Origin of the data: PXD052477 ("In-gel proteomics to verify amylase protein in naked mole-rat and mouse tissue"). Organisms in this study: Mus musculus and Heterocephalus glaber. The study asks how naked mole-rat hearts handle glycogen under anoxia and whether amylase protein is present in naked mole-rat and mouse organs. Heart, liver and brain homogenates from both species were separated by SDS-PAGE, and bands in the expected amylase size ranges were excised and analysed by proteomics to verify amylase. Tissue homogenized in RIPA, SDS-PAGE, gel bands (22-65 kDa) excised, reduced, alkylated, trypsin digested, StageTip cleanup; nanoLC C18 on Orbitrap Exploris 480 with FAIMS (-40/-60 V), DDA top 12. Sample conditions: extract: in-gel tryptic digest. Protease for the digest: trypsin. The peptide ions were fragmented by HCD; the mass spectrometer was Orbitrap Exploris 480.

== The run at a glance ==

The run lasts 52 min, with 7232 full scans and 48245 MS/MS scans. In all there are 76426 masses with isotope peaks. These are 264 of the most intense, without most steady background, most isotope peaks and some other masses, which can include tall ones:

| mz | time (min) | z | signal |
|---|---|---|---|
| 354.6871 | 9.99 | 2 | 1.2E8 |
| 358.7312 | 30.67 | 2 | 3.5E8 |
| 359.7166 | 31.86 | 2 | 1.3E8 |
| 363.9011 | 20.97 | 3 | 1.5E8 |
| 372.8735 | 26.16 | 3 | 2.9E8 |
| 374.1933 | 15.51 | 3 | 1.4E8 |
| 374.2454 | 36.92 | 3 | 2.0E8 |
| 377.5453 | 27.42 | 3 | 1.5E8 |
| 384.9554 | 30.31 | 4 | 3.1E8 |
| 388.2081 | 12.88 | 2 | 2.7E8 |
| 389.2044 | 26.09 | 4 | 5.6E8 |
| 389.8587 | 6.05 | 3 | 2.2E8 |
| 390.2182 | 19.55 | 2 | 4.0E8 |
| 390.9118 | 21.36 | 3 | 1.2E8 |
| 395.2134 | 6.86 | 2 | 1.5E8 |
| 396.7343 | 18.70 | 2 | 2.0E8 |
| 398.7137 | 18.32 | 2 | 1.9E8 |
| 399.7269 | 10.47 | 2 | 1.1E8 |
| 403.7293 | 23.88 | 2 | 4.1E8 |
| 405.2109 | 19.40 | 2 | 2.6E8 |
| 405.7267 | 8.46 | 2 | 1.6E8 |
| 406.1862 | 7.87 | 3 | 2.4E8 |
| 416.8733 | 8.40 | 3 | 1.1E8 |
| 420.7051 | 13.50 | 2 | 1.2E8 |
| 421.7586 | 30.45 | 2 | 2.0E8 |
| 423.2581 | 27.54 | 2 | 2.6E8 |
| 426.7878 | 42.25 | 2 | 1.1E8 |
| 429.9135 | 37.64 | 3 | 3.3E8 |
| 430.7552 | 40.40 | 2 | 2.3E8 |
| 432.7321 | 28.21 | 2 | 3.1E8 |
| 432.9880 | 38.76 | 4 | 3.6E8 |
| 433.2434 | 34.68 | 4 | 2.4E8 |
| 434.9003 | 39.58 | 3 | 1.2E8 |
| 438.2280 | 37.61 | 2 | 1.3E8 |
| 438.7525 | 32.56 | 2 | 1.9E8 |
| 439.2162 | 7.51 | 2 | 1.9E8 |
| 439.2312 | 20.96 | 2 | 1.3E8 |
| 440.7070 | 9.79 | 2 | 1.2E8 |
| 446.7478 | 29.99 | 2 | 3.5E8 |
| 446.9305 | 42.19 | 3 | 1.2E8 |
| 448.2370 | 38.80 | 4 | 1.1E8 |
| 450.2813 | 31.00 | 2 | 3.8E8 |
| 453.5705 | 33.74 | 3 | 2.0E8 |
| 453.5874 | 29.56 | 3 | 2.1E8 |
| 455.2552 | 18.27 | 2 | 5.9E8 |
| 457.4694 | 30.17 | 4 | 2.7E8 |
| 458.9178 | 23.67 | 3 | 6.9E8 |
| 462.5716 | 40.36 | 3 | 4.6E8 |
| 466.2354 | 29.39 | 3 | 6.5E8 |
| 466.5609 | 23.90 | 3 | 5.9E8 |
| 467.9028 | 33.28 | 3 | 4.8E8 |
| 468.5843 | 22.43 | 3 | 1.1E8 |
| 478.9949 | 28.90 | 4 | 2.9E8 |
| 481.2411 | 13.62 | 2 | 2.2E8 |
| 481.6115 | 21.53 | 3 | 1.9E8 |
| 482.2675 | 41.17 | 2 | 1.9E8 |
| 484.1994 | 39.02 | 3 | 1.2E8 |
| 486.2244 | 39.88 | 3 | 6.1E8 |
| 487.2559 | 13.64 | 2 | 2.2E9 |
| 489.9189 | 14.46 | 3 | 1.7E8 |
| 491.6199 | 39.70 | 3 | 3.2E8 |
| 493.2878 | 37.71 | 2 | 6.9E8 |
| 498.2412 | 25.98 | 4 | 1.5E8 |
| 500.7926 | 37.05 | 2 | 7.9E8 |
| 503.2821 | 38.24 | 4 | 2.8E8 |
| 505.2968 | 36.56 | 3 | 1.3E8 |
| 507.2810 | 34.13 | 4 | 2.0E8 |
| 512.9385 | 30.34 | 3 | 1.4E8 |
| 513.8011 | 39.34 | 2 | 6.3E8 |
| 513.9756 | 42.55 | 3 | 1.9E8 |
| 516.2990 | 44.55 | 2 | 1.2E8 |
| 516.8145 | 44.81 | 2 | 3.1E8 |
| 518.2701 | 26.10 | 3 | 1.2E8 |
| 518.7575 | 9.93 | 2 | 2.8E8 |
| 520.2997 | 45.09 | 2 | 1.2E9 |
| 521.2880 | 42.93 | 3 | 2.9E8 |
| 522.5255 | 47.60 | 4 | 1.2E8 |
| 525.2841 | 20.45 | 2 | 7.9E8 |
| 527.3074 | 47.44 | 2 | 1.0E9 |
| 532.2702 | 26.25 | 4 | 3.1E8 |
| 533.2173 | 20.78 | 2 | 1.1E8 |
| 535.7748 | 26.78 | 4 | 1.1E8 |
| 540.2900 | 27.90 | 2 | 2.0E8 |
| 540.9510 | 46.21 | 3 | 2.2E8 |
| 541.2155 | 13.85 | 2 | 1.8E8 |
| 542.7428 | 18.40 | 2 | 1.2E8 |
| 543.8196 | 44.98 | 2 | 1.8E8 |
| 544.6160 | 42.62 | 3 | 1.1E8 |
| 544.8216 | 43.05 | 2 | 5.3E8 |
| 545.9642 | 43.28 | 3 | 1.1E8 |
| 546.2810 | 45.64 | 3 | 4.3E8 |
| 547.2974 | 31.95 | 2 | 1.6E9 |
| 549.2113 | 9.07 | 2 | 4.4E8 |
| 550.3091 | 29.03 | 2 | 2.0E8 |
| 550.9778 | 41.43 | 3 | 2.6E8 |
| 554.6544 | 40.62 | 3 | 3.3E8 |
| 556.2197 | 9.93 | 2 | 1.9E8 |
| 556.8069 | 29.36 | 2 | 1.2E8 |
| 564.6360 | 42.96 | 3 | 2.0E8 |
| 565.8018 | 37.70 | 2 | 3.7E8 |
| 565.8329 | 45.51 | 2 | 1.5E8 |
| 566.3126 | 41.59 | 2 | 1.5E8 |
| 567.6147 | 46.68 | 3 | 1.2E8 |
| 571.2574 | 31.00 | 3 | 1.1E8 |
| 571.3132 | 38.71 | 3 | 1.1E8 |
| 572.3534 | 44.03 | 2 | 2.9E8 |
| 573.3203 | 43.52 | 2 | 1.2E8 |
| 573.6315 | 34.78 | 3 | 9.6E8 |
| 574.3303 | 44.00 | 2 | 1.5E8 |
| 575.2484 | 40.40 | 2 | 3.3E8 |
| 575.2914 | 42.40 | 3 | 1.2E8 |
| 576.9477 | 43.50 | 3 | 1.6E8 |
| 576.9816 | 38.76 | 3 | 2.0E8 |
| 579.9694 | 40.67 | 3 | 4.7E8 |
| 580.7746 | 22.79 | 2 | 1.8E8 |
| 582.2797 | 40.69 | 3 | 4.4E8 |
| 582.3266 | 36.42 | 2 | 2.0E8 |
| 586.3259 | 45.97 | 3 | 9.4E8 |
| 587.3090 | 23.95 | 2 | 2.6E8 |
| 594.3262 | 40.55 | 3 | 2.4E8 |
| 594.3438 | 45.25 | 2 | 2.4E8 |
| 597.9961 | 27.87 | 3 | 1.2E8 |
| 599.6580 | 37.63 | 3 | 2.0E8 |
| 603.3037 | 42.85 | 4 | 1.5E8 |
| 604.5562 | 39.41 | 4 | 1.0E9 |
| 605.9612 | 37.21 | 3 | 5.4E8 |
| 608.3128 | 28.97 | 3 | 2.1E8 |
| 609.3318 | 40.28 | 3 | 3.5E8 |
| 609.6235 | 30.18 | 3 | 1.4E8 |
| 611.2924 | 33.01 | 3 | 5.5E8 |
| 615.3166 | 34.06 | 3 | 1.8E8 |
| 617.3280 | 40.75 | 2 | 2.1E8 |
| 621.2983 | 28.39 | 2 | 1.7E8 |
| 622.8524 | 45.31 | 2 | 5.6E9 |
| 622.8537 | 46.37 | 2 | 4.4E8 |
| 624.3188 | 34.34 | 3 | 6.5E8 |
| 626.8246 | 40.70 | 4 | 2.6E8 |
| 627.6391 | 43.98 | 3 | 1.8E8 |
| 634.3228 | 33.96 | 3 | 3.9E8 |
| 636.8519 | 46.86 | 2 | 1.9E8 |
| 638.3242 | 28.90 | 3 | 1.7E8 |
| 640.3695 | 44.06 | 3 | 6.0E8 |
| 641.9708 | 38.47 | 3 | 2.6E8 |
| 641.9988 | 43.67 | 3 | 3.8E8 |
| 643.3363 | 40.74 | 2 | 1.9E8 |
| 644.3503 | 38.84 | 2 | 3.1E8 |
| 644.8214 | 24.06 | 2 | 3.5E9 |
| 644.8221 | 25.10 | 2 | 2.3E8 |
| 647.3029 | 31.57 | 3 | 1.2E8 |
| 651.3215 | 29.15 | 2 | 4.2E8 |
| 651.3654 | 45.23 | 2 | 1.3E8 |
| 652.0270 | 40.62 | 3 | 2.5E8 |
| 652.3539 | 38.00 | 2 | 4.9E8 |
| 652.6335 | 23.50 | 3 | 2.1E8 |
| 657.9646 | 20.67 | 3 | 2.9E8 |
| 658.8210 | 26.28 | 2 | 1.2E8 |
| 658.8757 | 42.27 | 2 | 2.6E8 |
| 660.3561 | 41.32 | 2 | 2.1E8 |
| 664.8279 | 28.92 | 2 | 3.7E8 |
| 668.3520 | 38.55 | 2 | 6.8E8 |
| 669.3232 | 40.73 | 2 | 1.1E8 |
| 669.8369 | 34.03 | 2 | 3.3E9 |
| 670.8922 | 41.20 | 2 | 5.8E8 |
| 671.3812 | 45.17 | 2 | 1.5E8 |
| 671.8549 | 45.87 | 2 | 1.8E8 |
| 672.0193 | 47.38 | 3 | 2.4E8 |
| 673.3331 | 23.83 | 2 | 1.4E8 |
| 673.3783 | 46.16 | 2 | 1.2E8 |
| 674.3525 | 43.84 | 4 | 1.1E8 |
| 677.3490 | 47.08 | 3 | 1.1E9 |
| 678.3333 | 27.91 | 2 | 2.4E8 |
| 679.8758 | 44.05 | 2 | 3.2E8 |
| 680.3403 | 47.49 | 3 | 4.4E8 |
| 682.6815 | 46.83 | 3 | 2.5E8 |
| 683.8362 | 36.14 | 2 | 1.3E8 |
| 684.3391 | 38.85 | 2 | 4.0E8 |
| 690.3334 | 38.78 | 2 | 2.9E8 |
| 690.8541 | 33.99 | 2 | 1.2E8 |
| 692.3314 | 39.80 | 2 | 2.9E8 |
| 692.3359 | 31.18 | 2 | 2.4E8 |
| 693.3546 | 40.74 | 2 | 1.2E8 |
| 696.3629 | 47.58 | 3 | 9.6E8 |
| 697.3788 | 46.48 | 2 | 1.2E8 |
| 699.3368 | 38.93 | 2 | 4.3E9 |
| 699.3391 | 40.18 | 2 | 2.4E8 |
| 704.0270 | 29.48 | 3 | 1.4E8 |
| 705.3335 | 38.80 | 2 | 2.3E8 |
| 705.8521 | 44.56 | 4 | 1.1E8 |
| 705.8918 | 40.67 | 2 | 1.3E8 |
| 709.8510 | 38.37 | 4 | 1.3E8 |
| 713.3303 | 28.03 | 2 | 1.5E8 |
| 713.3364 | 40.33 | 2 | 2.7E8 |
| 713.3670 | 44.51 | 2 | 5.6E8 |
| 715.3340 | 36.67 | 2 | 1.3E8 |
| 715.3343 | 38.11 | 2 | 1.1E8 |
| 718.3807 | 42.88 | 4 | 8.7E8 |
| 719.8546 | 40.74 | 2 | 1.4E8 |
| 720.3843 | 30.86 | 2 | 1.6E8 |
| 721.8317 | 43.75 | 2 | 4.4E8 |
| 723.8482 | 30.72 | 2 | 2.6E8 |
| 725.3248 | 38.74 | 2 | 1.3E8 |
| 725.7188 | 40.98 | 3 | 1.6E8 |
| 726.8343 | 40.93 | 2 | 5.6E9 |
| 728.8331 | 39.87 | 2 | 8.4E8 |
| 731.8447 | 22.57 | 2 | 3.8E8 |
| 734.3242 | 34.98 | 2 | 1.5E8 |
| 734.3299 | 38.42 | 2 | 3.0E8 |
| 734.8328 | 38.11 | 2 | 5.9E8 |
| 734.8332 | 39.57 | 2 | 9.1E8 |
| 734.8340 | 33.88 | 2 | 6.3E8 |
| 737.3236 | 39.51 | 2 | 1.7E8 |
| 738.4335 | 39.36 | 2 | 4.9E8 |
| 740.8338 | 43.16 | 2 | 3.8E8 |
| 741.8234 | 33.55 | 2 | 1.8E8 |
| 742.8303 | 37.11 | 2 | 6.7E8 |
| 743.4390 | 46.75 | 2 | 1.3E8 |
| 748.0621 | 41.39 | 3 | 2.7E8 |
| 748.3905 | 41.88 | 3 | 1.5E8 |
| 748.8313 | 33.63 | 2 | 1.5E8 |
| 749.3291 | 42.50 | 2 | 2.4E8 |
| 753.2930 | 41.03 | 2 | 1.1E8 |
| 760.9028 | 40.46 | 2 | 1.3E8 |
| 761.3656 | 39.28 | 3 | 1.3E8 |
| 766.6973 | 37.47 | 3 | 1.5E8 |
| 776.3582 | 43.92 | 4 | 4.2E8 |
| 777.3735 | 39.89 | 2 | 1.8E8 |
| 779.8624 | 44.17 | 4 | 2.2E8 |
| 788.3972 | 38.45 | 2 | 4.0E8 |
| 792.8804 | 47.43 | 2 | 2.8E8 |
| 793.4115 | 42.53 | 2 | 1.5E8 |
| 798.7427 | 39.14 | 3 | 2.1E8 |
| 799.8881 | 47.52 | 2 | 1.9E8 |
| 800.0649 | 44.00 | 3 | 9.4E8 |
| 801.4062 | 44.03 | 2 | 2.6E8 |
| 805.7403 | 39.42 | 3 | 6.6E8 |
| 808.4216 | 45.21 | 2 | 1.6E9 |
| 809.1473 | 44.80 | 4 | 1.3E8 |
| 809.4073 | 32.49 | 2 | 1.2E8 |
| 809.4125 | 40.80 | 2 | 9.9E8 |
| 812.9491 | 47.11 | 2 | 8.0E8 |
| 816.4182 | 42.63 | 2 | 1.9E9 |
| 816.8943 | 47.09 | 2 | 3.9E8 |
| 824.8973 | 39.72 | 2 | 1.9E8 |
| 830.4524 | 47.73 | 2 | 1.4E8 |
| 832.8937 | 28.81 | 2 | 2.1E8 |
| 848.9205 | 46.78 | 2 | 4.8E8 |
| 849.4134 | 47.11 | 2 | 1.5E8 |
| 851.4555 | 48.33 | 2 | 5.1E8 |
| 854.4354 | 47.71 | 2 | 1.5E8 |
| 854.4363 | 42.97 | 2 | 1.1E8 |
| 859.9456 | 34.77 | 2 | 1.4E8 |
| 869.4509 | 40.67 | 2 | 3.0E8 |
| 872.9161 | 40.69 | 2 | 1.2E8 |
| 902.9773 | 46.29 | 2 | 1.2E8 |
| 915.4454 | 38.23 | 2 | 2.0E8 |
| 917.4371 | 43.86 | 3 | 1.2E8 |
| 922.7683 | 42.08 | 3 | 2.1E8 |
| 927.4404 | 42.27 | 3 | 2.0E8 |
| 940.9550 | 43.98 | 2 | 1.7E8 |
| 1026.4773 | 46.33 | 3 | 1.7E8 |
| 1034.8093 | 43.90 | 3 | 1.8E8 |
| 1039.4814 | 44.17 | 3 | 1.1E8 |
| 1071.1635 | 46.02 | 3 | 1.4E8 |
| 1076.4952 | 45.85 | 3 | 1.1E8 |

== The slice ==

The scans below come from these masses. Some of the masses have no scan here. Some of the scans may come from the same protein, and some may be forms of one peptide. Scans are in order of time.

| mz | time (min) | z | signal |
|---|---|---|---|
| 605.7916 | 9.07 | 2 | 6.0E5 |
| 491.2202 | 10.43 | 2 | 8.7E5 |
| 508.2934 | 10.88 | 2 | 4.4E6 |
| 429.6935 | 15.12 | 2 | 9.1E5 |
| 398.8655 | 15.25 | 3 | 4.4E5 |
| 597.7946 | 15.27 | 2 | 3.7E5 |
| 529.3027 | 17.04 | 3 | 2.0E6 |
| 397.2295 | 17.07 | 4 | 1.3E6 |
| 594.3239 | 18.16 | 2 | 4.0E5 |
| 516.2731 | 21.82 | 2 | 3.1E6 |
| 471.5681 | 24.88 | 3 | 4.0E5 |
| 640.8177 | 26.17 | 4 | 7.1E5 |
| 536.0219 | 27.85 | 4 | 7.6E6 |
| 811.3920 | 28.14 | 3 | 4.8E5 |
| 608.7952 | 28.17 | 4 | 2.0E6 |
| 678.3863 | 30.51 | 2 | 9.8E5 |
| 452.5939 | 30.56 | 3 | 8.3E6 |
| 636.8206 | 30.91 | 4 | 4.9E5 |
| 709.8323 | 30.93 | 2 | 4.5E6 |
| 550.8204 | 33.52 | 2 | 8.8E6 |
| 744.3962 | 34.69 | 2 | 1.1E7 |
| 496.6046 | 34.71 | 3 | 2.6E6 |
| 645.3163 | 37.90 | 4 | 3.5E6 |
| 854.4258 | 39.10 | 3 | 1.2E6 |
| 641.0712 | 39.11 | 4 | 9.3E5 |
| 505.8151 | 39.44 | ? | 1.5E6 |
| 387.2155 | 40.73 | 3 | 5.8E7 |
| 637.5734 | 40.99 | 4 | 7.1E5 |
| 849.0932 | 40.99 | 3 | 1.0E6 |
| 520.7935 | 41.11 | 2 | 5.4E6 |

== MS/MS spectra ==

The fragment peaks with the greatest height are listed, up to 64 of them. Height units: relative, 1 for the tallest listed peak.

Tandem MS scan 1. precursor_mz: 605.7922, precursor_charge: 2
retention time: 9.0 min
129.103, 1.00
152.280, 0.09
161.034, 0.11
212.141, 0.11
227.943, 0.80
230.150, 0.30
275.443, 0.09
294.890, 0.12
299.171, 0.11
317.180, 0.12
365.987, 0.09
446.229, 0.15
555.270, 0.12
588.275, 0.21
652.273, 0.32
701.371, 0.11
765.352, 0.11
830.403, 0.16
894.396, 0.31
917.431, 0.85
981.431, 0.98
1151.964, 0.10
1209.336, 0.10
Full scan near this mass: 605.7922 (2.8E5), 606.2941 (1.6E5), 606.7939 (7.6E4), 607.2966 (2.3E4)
Top hit: TKSEISEM[Oxidation]NR
Assignment confidence: very strong, 99%
Protein: Keratin, type II cytoskeletal 8 (Krt8, G5BJ39, Heterocephalus glaber) (or a close relative)
Peak annotations:
981.43 → y8
917.43 → y8-CH4SO
652.27 → y5
894.40 → y7
230.15 → b2
588.28 → y5-CH4SO
830.40 → y7-CH4SO
446.23 → b4
317.18 → b3
555.27 → y9++
212.14 → b2-H2O
765.35 → y6
299.17 → b3-H2O

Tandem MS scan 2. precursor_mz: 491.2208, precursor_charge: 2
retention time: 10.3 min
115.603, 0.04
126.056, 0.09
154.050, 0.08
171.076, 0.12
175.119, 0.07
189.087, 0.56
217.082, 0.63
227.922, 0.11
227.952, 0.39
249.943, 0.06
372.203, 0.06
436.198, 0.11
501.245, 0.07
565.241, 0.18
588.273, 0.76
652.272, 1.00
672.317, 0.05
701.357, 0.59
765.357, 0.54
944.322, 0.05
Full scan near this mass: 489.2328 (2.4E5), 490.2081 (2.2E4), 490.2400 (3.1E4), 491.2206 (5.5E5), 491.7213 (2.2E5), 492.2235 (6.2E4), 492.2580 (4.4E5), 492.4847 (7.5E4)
Compared with scan 1, this peptide measures about 229.14 Da lighter. Shared peaks include that scan's y5 and y6. Moved by the same mass: that scan's b4 to 217.08 (b2 here).
Top hit: SEISEM[Oxidation]NR
Assignment confidence: strong, 95%
Protein: Keratin, type II cytoskeletal 8 (Krt8, G5BJ39, Heterocephalus glaber) (or a close relative)
Peak annotations:
652.27 → y5
588.27 → y5-CH4SO
217.08 → b2
701.36 → y6-CH4SO
189.09 → a2
765.36 → y6
565.24 → y4
436.20 → y3
175.12 → y1
501.25 → y4-CH4SO
372.20 → y3-CH4SO

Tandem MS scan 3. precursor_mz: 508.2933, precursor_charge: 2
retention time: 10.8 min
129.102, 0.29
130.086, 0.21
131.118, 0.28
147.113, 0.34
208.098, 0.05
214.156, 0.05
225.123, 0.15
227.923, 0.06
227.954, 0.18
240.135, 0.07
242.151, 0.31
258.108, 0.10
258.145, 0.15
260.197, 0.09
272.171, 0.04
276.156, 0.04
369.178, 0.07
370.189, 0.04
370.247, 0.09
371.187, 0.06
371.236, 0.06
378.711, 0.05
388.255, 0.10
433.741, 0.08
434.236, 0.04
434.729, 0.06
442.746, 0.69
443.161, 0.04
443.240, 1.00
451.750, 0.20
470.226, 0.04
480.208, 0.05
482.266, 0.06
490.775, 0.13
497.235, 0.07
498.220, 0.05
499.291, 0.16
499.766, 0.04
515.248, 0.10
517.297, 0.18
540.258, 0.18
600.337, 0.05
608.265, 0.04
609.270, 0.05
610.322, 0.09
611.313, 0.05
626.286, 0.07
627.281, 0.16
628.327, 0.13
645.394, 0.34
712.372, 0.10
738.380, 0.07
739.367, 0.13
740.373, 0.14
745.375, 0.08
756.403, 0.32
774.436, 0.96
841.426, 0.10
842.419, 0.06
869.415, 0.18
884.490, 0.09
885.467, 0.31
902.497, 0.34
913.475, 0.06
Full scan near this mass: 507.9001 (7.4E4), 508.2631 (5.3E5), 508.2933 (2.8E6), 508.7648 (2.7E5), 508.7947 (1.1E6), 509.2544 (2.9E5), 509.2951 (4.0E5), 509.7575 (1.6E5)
Top hit: IQEKEQIK
Assignment confidence: very strong, 99%
Protein: Keratin, type II cytoskeletal 8 (Krt8, G5BJ39, Heterocephalus glaber) (or a close relative)
Peak annotations:
443.24 → y7-NH3++
774.44 → y6
442.75 → y7-H2O++
645.39 → y5
902.50 → y7
147.11 → y1
242.15 → b2
885.47 → y7-NH3
129.10 → y1-H2O
130.09 → y1-NH3
451.75 → y7++
517.30 → y4
499.29 → b4
225.12 → b2-NH3
258.15 → internal-EK
739.37 → b6-NH3
628.33 → b5
258.11 → internal-QE
388.26 → y3
515.25 → internal-QEKE
260.20 → y2
370.25 → y3-H2O
610.32 → b5-H2O
884.49 → y7-H2O
738.38 → b6-H2O
240.14 → internal-EK-H2O
482.27 → b4-NH3
600.34 → a5
214.16 → a2
378.71 → y6-H2O++
370.19 → b6-NH3++

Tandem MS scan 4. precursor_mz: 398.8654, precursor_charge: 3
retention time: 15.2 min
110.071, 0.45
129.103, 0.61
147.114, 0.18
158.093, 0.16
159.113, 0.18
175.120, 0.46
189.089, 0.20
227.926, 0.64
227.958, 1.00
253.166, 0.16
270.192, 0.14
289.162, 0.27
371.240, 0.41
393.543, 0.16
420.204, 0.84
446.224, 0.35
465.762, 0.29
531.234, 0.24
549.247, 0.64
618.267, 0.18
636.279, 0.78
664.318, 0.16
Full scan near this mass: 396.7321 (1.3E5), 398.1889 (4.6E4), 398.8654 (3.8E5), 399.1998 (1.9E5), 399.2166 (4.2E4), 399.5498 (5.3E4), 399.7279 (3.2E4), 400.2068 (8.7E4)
Top hit: TKSEISEMNR
Assignment confidence: very strong, 98%
Protein: Keratin, type II cytoskeletal 8 (Krt8, G5BJ39, Heterocephalus glaber) (or a close relative)
Peak annotations:
420.20 → y3
636.28 → y5
549.25 → y4
175.12 → y1
446.22 → b4
289.16 → y2
531.23 → y4-H2O
618.27 → y5-H2O
158.09 → y1-NH3

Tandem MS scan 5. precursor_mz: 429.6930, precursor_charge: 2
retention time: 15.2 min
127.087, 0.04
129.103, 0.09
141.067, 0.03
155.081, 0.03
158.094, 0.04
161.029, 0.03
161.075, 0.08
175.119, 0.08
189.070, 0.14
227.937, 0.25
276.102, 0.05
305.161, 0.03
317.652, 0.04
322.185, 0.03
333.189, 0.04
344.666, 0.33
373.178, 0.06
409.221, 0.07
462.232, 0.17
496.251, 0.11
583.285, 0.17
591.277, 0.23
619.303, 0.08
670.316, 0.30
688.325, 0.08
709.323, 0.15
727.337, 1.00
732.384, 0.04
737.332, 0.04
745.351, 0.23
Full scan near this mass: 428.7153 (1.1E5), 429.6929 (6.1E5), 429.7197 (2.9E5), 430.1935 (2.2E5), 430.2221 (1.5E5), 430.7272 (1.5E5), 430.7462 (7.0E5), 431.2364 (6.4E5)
Top hit: MGSSSSFR
Assignment confidence: very strong, 99%
Protein: Keratin, type II cytoskeletal 8 (Krt8, G5BJ39, Heterocephalus glaber) (or a close relative)
Peak annotations:
727.34 → y7
670.32 → y6
583.29 → y5
709.32 → y7-H2O
189.07 → b2
496.25 → y4
161.08 → a2
175.12 → y1
409.22 → y3
276.10 → b3
158.09 → y1-NH3
305.16 → y2-NH3
322.19 → y2

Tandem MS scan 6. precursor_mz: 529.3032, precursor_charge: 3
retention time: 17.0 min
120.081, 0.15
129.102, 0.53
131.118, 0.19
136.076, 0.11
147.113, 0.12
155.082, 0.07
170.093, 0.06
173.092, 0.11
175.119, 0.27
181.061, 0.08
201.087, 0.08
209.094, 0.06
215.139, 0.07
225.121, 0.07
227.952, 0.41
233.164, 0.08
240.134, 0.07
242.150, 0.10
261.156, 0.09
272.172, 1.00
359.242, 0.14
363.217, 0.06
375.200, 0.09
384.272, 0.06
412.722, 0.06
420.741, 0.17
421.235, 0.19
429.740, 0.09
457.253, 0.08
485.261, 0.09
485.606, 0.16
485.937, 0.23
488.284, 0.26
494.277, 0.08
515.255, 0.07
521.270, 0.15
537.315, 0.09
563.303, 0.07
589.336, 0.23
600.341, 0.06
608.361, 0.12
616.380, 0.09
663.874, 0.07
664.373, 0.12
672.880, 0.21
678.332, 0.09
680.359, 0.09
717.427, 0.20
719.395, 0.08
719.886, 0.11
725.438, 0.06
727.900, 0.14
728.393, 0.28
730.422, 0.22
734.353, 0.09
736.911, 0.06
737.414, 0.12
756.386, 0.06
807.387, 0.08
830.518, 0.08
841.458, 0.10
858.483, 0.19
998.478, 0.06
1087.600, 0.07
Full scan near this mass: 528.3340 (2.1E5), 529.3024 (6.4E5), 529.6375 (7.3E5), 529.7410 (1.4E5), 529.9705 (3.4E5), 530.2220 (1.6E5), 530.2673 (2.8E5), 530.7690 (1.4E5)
Relative to scan 3, this peptide measures about 570.32 Da heavier. Shared peaks include scan 3's b2 and y1. Moved by the same mass, divided by the ion's charge: scan 3's y2 to 830.52 (y7 here), y4 to 1087.60 (y9 here), y7++ to 736.91 (y12++ here).
Top hit: IQEKEQIKTLNNK
Assignment confidence: very strong, 99%
Protein: Keratin, type II cytoskeletal 8 (Krt8, G5BJ39, Heterocephalus glaber) (or a close relative)
Peak annotations:
129.10 → y1-H2O
728.39 → y12-NH3++
488.28 → y4
589.34 → y5
672.88 → y11++
717.43 → y6
727.90 → y12-H2O++
147.11 → y1
664.37 → y11-NH3++
608.36 → y10++
242.15 → b2
261.16 → y2
375.20 → y3
830.52 → y7
663.87 → y11-H2O++
225.12 → b2-NH3
1087.60 → y9
736.91 → y12++
756.39 → b6

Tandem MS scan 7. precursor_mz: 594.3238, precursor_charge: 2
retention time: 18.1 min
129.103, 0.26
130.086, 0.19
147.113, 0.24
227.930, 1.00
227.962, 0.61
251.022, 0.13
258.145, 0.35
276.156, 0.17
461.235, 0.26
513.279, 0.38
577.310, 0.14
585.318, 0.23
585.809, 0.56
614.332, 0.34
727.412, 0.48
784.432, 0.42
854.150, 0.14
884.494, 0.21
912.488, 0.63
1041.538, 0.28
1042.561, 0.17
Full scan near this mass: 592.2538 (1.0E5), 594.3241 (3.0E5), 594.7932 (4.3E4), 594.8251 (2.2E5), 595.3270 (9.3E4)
Top hit: RQLDTLGQEK
Assignment confidence: very strong, 99%
Protein: Keratin, type II cytoskeletal 8 (Krt8, G5BJ39, Heterocephalus glaber) (or a close relative)
Peak annotations:
912.49 → b8
585.81 → precursor-NH3++
727.41 → b6
784.43 → b7
513.28 → b4
258.15 → y2-H2O
614.33 → b5
1041.54 → b9
461.24 → y4
129.10 → y1-H2O
147.11 → y1
585.32 → precursor-H2O++
884.49 → a8
130.09 → y1-NH3
276.16 → y2

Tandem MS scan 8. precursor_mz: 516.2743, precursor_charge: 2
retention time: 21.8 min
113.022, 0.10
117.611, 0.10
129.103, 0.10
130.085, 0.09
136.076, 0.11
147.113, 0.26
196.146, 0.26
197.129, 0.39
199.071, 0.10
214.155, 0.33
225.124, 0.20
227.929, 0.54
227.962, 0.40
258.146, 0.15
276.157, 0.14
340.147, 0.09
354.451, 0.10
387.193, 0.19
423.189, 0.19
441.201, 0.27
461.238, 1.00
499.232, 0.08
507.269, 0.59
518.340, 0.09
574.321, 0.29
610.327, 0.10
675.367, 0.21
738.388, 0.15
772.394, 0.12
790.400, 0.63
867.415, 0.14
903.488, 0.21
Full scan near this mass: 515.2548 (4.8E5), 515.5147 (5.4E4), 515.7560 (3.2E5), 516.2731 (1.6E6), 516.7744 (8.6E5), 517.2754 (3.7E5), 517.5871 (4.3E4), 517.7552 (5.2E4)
Compared with scan 7, this peptide measures about 156.10 Da lighter. Recurring here: scan 7's y1, y2 and y4.
Top hit: QLDTLGQEK
Assignment confidence: very strong, 99%
Protein: Keratin, type II cytoskeletal 8 (Krt8, G5BJ39, Heterocephalus glaber) (or a close relative)
Peak annotations:
461.24 → y4
790.40 → y7
507.27 → precursor-H2O++
214.16 → a2
574.32 → y5
441.20 → b4-NH3
147.11 → y1
675.37 → y6
903.49 → y8
225.12 → b2-NH3
387.19 → y3-NH3
738.39 → b7-H2O
258.15 → y2-H2O
276.16 → y2
867.42 → b8-H2O
772.39 → y7-H2O
129.10 → y1-H2O
610.33 → b6-H2O
340.15 → b3-NH3
130.09 → y1-NH3

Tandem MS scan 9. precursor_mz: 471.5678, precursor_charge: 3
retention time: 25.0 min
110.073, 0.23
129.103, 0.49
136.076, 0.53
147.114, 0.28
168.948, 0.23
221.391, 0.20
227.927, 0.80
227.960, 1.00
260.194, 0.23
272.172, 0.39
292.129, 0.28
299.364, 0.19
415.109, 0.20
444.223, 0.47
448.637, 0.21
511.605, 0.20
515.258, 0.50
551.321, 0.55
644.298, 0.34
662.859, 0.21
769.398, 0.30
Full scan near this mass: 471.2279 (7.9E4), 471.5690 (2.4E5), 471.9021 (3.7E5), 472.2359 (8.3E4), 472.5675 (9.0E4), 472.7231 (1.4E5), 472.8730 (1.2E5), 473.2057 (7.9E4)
Top hit: SRAEAESMYQIK
Assignment confidence: very strong, 99%
Protein: Keratin, type II cytoskeletal 8 (Krt8, G5BJ39, Heterocephalus glaber) (or a close relative)
Peak annotations:
551.32 → y4
136.08 → immonium Y
515.26 → b5
129.10 → y1-H2O
444.22 → b4
644.30 → b6
769.40 → y6
292.13 → internal-YQ
147.11 → y1
260.19 → y2

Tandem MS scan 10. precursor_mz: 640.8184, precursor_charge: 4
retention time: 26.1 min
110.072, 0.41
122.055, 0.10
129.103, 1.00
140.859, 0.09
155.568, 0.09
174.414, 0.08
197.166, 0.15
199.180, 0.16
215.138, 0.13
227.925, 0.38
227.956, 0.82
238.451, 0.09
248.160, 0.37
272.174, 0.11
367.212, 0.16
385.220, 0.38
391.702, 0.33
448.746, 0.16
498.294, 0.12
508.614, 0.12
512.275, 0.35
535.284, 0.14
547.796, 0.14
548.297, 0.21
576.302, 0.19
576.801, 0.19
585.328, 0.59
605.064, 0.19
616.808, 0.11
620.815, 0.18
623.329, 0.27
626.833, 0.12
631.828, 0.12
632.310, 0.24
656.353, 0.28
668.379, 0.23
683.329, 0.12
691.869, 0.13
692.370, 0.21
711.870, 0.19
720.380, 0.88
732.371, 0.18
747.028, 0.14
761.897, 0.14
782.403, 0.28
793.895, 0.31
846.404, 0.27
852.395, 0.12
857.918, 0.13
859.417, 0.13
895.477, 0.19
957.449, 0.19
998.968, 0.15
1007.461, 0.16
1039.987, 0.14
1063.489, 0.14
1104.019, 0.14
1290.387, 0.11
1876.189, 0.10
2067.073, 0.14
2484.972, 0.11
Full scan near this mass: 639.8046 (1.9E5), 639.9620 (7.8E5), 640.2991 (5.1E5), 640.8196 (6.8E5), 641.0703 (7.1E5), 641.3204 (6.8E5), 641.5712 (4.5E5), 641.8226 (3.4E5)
Top hit: KLLEGEENRLEAGM[Oxidation]QNM[Oxidation]SIHTK
Assignment confidence: very strong, 99%
Protein: Keratin, type II cytoskeletal 8 (Krt8, G5BJ39, Heterocephalus glaber) (or a close relative)
Peak annotations:
129.10 → y1-H2O
720.38 → b13++
585.33 → y5
110.07 → immonium H
385.22 → y3
248.16 → y2
391.70 → b7-NH3++
793.90 → b14++
656.35 → b11++
782.40 → b7-NH3
846.40 → y7
692.37 → b12++ isotope
711.87 → b13-NH3++
957.45 → y8-NH3
732.37 → y6
367.21 → y3-H2O
535.28 → b9++
691.87 → b12++
857.92 → b15++
498.29 → y4

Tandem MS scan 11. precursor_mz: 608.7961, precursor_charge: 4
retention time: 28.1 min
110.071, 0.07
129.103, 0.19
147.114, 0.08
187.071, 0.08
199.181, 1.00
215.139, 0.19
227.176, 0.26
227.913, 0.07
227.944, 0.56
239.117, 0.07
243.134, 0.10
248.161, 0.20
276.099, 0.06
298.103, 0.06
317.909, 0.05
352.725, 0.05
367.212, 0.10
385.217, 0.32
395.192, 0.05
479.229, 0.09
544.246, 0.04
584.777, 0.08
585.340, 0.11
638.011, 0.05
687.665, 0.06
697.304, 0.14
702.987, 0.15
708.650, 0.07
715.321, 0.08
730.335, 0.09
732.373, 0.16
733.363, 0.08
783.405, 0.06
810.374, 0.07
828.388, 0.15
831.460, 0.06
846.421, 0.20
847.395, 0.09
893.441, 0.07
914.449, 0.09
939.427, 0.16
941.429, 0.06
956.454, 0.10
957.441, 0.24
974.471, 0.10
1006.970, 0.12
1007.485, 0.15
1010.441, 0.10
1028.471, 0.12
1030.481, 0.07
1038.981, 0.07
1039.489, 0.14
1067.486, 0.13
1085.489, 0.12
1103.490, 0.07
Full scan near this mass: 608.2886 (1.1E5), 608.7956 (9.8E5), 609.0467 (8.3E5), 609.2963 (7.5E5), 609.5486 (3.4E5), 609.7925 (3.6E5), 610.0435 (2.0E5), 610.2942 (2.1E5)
Compared with scan 10, the neutral mass is about 128.09 Da lighter. The peaks in common include scan 10's y2, y3, y5, y6 and y7.
Top hit: LLEGEENRLEAGM[Oxidation]QNM[Oxidation]SIHTK
Assignment confidence: strong, 90%
Protein: Keratin, type II cytoskeletal 8 (Krt8, G5BJ39, Heterocephalus glaber) (or a close relative)
Peak annotations:
199.18 → a2
385.22 → y3
227.18 → b2
957.44 → y8-NH3
846.42 → y7
248.16 → y2
129.10 → y1-H2O
215.14 → internal-LE-CO
732.37 → y6
828.39 → y7-H2O
1039.49 → y18++ isotope
585.34 → y5
367.21 → y3-H2O
956.45 → y8-H2O
974.47 → y8
243.13 → internal-LE
479.23 → y8-NH3++
187.07 → internal-EG
147.11 → y1
239.12 → internal-HT
1038.98 → y18++
1103.49 → y19++
1030.48 → y18-NH3++
110.07 → immonium H

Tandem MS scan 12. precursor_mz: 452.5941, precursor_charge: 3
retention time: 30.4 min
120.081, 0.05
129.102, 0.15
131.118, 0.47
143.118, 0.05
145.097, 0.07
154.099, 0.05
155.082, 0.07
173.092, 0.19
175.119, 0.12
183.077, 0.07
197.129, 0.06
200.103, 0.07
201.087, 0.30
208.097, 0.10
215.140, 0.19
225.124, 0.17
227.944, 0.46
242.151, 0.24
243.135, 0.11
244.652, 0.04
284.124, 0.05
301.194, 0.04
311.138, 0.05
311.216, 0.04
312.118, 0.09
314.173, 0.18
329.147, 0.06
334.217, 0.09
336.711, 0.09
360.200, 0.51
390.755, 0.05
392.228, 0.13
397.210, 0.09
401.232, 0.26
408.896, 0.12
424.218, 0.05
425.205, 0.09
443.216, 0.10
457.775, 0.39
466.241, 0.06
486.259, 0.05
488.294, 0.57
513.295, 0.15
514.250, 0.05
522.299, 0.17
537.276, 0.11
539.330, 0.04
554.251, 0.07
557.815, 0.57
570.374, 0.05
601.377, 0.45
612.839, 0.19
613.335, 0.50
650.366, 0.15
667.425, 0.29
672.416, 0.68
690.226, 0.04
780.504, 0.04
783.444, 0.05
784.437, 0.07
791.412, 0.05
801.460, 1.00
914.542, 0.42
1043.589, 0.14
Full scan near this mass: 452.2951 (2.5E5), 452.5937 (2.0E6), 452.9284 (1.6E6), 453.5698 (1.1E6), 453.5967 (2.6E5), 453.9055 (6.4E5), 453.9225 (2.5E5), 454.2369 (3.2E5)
Top hit: LQAEIEALKGQR
Assignment confidence: very strong, 99%
Protein: Keratin, type II cytoskeletal 8 (Krt8, G5BJ39, Heterocephalus glaber) (or a close relative)
Peak annotations:
801.46 → y7
672.42 → y6
488.29 → y4
557.82 → y10++
360.20 → y3
613.34 → y11-NH3++
601.38 → y5
914.54 → y8
457.78 → y8++
201.09 → internal-AE
401.23 → y7++
242.15 → b2
173.09 → internal-AE-CO
215.14 → internal-EI-CO
612.84 → y11-H2O++
314.17 → internal-AEI
522.30 → y9++
225.12 → b2-NH3
513.30 → y9-H2O++
1043.59 → y9
392.23 → y7-H2O++
175.12 → y1
243.14 → internal-EI
443.22 → internal-AEIE
336.71 → y6++
425.21 → b4-NH3
784.44 → y7-NH3
200.10 → internal-QA
183.08 → internal-AE-H2O
329.15 → internal-QAE
783.44 → y7-H2O
311.14 → internal-QAE-H2O
424.22 → b4-H2O
244.65 → y4++
301.19 → y5++

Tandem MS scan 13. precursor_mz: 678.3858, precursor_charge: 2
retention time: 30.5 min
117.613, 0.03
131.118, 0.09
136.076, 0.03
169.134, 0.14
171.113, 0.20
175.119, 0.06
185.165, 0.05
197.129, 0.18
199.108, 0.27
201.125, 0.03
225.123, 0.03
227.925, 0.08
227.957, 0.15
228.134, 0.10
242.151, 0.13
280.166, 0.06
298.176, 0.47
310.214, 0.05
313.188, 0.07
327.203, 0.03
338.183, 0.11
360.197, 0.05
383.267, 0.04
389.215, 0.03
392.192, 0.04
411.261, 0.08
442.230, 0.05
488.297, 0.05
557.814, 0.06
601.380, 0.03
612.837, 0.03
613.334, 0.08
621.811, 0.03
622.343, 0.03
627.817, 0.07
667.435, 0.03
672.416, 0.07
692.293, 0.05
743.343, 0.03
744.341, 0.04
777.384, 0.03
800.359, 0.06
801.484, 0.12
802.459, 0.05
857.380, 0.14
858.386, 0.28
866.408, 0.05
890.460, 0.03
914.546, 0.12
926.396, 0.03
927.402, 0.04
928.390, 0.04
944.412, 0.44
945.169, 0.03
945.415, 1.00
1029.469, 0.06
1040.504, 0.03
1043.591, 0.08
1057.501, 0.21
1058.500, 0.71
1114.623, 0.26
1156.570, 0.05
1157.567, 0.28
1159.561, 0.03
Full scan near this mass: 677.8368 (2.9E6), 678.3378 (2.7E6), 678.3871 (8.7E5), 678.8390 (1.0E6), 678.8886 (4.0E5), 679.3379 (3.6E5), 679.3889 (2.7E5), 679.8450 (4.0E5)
The same neutral mass as scan 12, at another charge and at about the same time. Recurring here: scan 12's y1, y3, y4, y5, y6, y8, y9 and y10++.
Top hit: LQAEIEALKGQR
Assignment confidence: very strong, 99%
Protein: Keratin, type II cytoskeletal 8 (Krt8, G5BJ39, Heterocephalus glaber) (or a close relative)
Peak annotations:
1114.62 → y10
242.15 → b2
914.55 → y8
1043.59 → y9
613.33 → y11-NH3++
672.42 → y6
313.19 → b3
175.12 → y1
557.81 → y10++
442.23 → b4
360.20 → y3
488.30 → y4
225.12 → b2-NH3
601.38 → y5
612.84 → y11-H2O++

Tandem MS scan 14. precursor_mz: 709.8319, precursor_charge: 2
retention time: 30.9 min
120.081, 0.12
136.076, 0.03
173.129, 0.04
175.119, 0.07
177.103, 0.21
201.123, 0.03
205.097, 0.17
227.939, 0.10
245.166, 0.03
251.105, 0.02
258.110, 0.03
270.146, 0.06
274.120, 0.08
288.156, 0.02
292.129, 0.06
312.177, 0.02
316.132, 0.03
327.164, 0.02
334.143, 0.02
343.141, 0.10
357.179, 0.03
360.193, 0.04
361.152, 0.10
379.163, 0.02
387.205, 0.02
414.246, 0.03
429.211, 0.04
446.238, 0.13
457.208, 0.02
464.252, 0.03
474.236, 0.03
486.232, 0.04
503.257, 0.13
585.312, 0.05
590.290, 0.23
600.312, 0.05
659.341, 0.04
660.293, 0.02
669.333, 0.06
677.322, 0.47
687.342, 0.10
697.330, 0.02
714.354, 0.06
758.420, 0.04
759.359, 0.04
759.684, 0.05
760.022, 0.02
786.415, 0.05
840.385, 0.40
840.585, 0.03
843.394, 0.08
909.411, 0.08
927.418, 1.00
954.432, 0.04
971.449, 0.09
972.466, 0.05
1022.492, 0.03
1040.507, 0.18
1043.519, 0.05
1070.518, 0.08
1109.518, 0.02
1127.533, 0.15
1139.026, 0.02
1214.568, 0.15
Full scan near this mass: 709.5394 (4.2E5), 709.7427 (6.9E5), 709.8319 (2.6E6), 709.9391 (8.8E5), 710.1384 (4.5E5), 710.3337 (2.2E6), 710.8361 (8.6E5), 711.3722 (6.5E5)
Top hit: GFSSLSYSSGPSSR
Assignment confidence: very strong, 99%
Protein: Keratin, type II cytoskeletal 8 (Krt8, G5BJ39, Heterocephalus glaber) (or a close relative)
Peak annotations:
927.42 → y9
677.32 → y7
840.39 → y8
590.29 → y6
177.10 → a2
1040.51 → y10
205.10 → b2
1127.53 → y11
1214.57 → y12
446.24 → y4
503.26 → y5
120.08 → immonium F
361.15 → b4-H2O
274.12 → b3-H2O
909.41 → y9-H2O
175.12 → y1
292.13 → b3
270.15 → internal-SSL-H2O
429.21 → y4-NH3
486.23 → y5-NH3
173.13 → internal-SL-CO
201.12 → internal-SL
474.24 → b5-H2O
136.08 → immonium Y
1022.49 → y10-H2O
660.29 → y7-NH3
251.11 → internal-SY
288.16 → internal-SSL
1109.52 → y11-H2O
379.16 → b4

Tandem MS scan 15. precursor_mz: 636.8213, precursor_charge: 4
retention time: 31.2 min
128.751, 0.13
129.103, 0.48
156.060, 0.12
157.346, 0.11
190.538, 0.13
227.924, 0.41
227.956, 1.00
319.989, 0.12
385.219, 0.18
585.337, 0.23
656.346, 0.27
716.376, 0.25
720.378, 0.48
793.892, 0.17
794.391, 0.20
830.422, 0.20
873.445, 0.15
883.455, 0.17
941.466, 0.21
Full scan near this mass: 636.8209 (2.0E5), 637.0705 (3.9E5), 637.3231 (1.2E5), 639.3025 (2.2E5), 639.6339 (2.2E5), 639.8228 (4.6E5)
Relative to scan 10, this peptide measures about 15.99 Da lighter. Recurring here: scan 10's b11++, b13++, b14++, y3 and y5. Shifted by that mass: that scan's y6 to 716.38, y7 to 830.42.
Top hit: KLLEGEENRLEAGM[Oxidation]QNMSIHTK
Assignment confidence: strong, 90%
Protein: Keratin, type II cytoskeletal 8 (Krt8, G5BJ39, Heterocephalus glaber) (or a close relative)
Peak annotations:
129.10 → y1-H2O
720.38 → b13++
656.35 → b11++
716.38 → y6
585.34 → y5
830.42 → y7
794.39 → b14++ isotope
385.22 → y3
793.89 → b14++

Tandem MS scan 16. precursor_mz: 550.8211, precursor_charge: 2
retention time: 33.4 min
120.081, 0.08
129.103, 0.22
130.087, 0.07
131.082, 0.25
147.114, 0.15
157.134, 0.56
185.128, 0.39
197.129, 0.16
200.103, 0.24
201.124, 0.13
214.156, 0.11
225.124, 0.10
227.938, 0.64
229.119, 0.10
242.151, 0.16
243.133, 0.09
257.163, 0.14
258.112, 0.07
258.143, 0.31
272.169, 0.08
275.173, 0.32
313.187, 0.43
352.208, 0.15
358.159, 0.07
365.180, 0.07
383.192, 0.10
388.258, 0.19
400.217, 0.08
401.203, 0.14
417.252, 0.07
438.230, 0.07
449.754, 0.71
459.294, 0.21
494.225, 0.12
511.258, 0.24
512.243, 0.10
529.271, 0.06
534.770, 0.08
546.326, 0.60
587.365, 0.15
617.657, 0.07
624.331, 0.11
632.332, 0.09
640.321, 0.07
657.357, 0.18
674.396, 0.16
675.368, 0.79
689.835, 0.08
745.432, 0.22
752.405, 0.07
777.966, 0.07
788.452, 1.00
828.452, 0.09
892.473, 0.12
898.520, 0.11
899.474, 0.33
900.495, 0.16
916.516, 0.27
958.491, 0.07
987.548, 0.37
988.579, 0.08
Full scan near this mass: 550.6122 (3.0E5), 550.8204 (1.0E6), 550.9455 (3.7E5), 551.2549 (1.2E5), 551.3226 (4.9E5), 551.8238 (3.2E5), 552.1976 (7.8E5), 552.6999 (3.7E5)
Top hit: LAQLESALQK
Assignment confidence: very strong, 99%
Protein: Keratin, type II cytoskeletal 8 (Krt8, G5BJ39, Heterocephalus glaber) (or a close relative)
Peak annotations:
788.45 → y7
675.37 → y6
449.75 → y8-H2O++
546.33 → y5
157.13 → a2
313.19 → b3
185.13 → b2
987.55 → y9
275.17 → y2
258.14 → y2-NH3
916.52 → y8
200.10 → internal-AQ
129.10 → y1-H2O
459.29 → y4
388.26 → y3
657.36 → y6-H2O
242.15 → internal-QL
147.11 → y1
401.20 → internal-LESA
257.16 → y2-H2O
624.33 → b6-H2O
214.16 → internal-QL-CO
225.12 → internal-LE-H2O
243.13 → internal-LE
400.22 → internal-SALQ
130.09 → y1-NH3

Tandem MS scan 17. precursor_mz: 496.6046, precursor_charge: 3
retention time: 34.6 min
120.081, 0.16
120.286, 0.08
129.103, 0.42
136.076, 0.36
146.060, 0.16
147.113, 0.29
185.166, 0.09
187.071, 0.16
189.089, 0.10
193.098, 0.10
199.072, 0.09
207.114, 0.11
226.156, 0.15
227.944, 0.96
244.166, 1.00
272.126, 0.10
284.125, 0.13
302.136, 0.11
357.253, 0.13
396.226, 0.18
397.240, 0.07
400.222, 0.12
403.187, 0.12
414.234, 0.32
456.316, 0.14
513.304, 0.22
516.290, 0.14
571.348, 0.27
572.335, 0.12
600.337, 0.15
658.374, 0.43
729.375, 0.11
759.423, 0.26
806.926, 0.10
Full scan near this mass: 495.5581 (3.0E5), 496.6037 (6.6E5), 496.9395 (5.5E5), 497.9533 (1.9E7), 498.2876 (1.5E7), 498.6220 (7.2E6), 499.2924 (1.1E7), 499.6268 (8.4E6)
Top hit: DGKLVSETSDVLPK
Assignment confidence: very strong, 99%
Protein: Keratin, type II cytoskeletal 8 (Krt8, G5BJ39, Heterocephalus glaber) (or a close relative)
Peak annotations:
244.17 → y2
658.37 → y6
129.10 → y1-H2O
414.23 → b4
147.11 → y1
571.35 → y5
759.42 → y7
513.30 → b5
396.23 → b4-H2O
226.16 → y2-H2O
600.34 → b6
456.32 → y4
284.13 → b3-NH3
357.25 → y3
729.38 → b7
302.14 → internal-SDV
189.09 → internal-TS

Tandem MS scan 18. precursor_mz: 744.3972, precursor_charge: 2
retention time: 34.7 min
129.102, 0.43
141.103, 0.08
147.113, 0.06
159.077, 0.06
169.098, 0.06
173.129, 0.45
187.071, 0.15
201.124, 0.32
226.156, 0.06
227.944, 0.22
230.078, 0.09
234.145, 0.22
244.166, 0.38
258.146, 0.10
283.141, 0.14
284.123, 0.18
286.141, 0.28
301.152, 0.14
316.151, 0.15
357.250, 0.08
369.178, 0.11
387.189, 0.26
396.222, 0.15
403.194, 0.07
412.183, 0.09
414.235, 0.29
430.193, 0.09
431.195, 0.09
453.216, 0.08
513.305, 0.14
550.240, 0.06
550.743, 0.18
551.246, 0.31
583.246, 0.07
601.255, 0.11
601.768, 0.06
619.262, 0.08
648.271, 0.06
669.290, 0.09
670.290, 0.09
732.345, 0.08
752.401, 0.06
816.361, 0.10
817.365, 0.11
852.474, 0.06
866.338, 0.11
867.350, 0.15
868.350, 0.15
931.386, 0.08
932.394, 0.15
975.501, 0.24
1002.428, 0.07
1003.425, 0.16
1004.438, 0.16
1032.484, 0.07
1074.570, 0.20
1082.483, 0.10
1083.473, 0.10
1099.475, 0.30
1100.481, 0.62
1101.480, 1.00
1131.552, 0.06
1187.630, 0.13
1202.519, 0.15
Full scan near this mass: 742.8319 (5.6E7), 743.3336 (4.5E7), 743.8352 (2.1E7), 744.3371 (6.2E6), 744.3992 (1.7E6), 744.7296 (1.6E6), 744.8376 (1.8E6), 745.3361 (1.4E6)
The same neutral mass as scan 17, at another charge and at about the same time. The peaks in common include scan 17's b4, b5, y1, y2 and y3.
Top hit: DGKLVSETSDVLPK
Assignment confidence: strong, 90%
Protein: Keratin, type II cytoskeletal 8 (Krt8, G5BJ39, Heterocephalus glaber) (or a close relative)
Peak annotations:
129.10 → y1-H2O
244.17 → y2
414.24 → b4
975.50 → y9
1074.57 → y10
284.12 → b3-NH3
396.22 → b4-H2O
316.15 → internal-VSE
513.31 → b5
283.14 → b3-H2O
301.15 → b3
357.25 → y3
1032.48 → b10
147.11 → y1
1131.55 → b11
226.16 → y2-H2O

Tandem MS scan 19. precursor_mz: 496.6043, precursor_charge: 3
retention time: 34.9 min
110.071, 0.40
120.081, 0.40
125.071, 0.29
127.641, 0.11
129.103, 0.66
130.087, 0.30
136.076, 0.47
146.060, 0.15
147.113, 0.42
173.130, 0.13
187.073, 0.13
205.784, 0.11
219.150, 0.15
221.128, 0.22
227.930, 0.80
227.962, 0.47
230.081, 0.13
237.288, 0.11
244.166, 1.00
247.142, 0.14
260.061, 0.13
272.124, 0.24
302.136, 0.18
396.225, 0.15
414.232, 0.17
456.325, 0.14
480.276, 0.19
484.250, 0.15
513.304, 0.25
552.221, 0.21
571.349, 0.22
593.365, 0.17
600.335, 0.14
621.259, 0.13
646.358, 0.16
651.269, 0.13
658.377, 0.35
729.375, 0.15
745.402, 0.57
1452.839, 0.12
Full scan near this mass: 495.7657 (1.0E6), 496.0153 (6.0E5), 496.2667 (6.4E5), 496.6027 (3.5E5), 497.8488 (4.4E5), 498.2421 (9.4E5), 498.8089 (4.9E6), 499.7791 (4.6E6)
Same precursor as scan 17 and at about the same time. Recurring here: scan 17's b5, b6, b7, y1, y2, y4, y5 and y6.
Top hit: DGKLVSETSDVLPK
Assignment confidence: very strong, 99%
Protein: Keratin, type II cytoskeletal 8 (Krt8, G5BJ39, Heterocephalus glaber) (or a close relative)
Peak annotations:
244.17 → y2
129.10 → y1-H2O
147.11 → y1
658.38 → y6
130.09 → y1-NH3
513.30 → b5
571.35 → y5
302.14 → internal-SDV
414.23 → b4
396.23 → b4-H2O
729.38 → b7
600.34 → b6
456.33 → y4

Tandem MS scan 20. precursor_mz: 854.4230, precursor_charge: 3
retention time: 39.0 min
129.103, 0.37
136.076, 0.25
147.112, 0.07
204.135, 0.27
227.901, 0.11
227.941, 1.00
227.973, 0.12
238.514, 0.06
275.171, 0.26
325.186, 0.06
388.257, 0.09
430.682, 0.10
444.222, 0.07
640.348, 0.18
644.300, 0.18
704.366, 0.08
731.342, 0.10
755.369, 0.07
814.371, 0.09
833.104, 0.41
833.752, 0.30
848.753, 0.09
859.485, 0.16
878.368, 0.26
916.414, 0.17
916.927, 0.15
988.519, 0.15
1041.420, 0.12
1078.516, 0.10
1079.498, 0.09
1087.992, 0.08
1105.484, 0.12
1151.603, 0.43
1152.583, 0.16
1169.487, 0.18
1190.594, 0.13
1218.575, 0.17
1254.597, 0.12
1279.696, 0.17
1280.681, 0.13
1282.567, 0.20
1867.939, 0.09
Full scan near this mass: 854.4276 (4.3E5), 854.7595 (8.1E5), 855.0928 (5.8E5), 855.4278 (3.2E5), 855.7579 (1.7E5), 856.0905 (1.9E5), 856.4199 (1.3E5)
Against scan 9, this peptide measures about 1148.57 Da heavier. Recurring here: that scan's b4, b6 and y1.
Top hit: SRAEAESM[Oxidation]YQIKYEELQTLAGK
Assignment confidence: very strong, 99%
Protein: Keratin, type II cytoskeletal 8 (Krt8, G5BJ39, Heterocephalus glaber) (or a close relative)
Peak annotations:
1151.60 → y10
129.10 → y1-H2O
204.14 → y2
275.17 → y3
878.37 → b8
136.08 → immonium Y
1282.57 → b11
1169.49 → b10
640.35 → y11++
644.30 → b6
916.41 → b15++
1279.70 → y11
1218.58 → b11-CH4SO
859.49 → y8
988.52 → y9
1105.48 → b10-CH4SO
1041.42 → b9
1078.52 → b18-H2O++
430.68 → b8-H2O++
731.34 → b7
814.37 → b8-CH4SO
848.75 → precursor-NH3+++
388.26 → y4
147.11 → y1
444.22 → b4

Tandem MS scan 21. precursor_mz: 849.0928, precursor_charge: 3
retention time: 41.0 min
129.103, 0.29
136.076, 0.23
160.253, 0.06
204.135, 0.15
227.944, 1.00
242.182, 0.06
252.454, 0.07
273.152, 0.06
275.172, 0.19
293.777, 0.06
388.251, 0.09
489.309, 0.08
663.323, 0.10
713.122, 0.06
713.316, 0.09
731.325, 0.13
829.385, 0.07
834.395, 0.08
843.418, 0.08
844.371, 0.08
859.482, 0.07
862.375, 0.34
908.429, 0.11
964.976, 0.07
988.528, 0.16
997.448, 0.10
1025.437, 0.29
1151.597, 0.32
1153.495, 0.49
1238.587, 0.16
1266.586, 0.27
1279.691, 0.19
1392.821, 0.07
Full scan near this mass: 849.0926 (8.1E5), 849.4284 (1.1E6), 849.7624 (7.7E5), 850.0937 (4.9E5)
Compared with scan 20, this peptide measures about 15.99 Da lighter. Shared peaks include scan 20's b7, y2, y3, y4, y8, y9, y10 and y11. Shifted by that mass, divided by the ion's charge: that scan's b8 to 862.38, b9 to 1025.44, b10 to 1153.50, b11 to 1266.59, b15++ to 908.43.
Top hit: SRAEAESMYQIKYEELQTLAGK
Assignment confidence: very strong, 99%
Protein: Keratin, type II cytoskeletal 8 (Krt8, G5BJ39, Heterocephalus glaber) (or a close relative)
Peak annotations:
1153.50 → b10
862.38 → b8
1151.60 → y10
1025.44 → b9
129.10 → y1-H2O
1266.59 → b11
136.08 → immonium Y
1279.69 → y11
275.17 → y3
988.53 → y9
1238.59 → a11
204.14 → y2
731.33 → b7
908.43 → b15++
997.45 → a9
388.25 → y4
713.32 → b7-H2O
489.31 → y5
843.42 → precursor-NH3+++
844.37 → b8-H2O
859.48 → y8

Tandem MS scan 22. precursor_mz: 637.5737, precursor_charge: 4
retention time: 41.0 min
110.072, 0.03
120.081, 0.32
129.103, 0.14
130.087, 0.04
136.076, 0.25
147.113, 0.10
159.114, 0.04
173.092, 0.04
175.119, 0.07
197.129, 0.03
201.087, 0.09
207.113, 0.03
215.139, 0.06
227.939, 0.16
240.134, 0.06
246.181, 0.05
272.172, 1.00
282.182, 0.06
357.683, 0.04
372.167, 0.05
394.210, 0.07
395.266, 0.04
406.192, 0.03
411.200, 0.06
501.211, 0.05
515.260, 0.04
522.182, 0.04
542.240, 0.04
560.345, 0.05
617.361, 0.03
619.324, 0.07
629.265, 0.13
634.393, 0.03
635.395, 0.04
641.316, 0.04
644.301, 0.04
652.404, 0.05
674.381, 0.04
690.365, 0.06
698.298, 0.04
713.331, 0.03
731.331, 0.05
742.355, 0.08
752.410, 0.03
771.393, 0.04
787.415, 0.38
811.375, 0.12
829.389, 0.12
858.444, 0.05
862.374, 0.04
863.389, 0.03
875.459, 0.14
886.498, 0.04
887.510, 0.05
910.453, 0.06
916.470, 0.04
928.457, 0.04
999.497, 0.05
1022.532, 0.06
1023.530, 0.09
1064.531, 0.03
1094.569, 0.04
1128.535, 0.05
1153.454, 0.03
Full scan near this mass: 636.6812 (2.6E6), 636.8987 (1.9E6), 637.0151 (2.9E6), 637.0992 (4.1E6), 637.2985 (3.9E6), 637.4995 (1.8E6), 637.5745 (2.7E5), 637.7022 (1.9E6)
Top hit: SRAEAESMYQIKYEELQTLAGK with an M+2 precursor
Assignment confidence: strong, 90%
Protein: Keratin, type II cytoskeletal 8 (Krt8, G5BJ39, Heterocephalus glaber) (or a close relative)
Peak annotations:
136.08 → immonium Y
129.10 → y1-H2O
147.11 → y1
731.33 → b7
644.30 → b6
130.09 → y1-NH3
862.37 → b8
515.26 → b5
617.36 → y6
752.41 → y13-NH3++

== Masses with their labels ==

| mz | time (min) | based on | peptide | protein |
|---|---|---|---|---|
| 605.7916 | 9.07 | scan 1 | TKSEISEM[Oxidation]NR | Krt8 (or a close relative) |
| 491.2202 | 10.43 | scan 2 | SEISEM[Oxidation]NR | Krt8 (or a close relative) |
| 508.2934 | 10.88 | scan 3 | IQEKEQIK | Krt8 (or a close relative) |
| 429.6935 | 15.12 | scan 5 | MGSSSSFR | Krt8 (or a close relative) |
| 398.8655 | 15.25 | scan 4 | TKSEISEMNR | Krt8 (or a close relative) |
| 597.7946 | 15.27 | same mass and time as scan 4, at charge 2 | TKSEISEMNR | Krt8 (or a close relative) |
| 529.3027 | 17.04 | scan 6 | IQEKEQIKTLNNK | Krt8 (or a close relative) |
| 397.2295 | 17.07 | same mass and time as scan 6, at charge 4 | IQEKEQIKTLNNK | Krt8 (or a close relative) |
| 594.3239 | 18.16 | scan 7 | RQLDTLGQEK | Krt8 (or a close relative) |
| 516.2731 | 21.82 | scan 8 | QLDTLGQEK | Krt8 (or a close relative) |
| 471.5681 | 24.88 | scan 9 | SRAEAESMYQIK | Krt8 (or a close relative) |
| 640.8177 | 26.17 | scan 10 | KLLEGEENRLEAGM[Oxidation]QNM[Oxidation]SIHTK | Krt8 (or a close relative) |
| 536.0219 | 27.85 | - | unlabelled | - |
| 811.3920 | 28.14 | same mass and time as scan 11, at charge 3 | LLEGEENRLEAGM[Oxidation]QNM[Oxidation]SIHTK | Krt8 (or a close relative) |
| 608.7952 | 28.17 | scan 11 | LLEGEENRLEAGM[Oxidation]QNM[Oxidation]SIHTK | Krt8 (or a close relative) |
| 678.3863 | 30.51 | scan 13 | LQAEIEALKGQR | Krt8 (or a close relative) |
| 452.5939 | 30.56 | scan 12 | LQAEIEALKGQR | Krt8 (or a close relative) |
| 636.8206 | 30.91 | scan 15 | KLLEGEENRLEAGM[Oxidation]QNMSIHTK | Krt8 (or a close relative) |
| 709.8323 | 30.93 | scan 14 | GFSSLSYSSGPSSR | Krt8 (or a close relative) |
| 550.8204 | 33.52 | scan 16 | LAQLESALQK | Krt8 (or a close relative) |
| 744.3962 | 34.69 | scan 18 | DGKLVSETSDVLPK | Krt8 (or a close relative) |
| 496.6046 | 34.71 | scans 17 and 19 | DGKLVSETSDVLPK | Krt8 (or a close relative) |
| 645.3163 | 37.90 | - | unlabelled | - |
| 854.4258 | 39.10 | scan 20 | SRAEAESM[Oxidation]YQIKYEELQTLAGK | Krt8 (or a close relative) |
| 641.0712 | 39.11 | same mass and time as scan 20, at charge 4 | SRAEAESM[Oxidation]YQIKYEELQTLAGK | Krt8 (or a close relative) |
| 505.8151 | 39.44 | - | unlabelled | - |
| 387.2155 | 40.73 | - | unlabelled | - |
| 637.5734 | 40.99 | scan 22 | SRAEAESMYQIKYEELQTLAGK with an M+2 precursor | Krt8 (or a close relative) |
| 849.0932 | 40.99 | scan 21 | SRAEAESMYQIKYEELQTLAGK | Krt8 (or a close relative) |
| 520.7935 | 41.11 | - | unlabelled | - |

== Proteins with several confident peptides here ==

- Scans 1, 2, 3, 4, 5, 6, 7, 8, 9, 10, 11, 12, 13, 14, 15, 16, 17, 18, 19, 20, 21 and 22: 15 peptides of Keratin, type II cytoskeletal 8 (Krt8, G5BJ39, Heterocephalus glaber). These scans cover residues 19-32, 41-48, 91-103, 151-160, 276-297, 305-314, 319-330, 355-364, 395-416 and 461-474 of its 474 residues.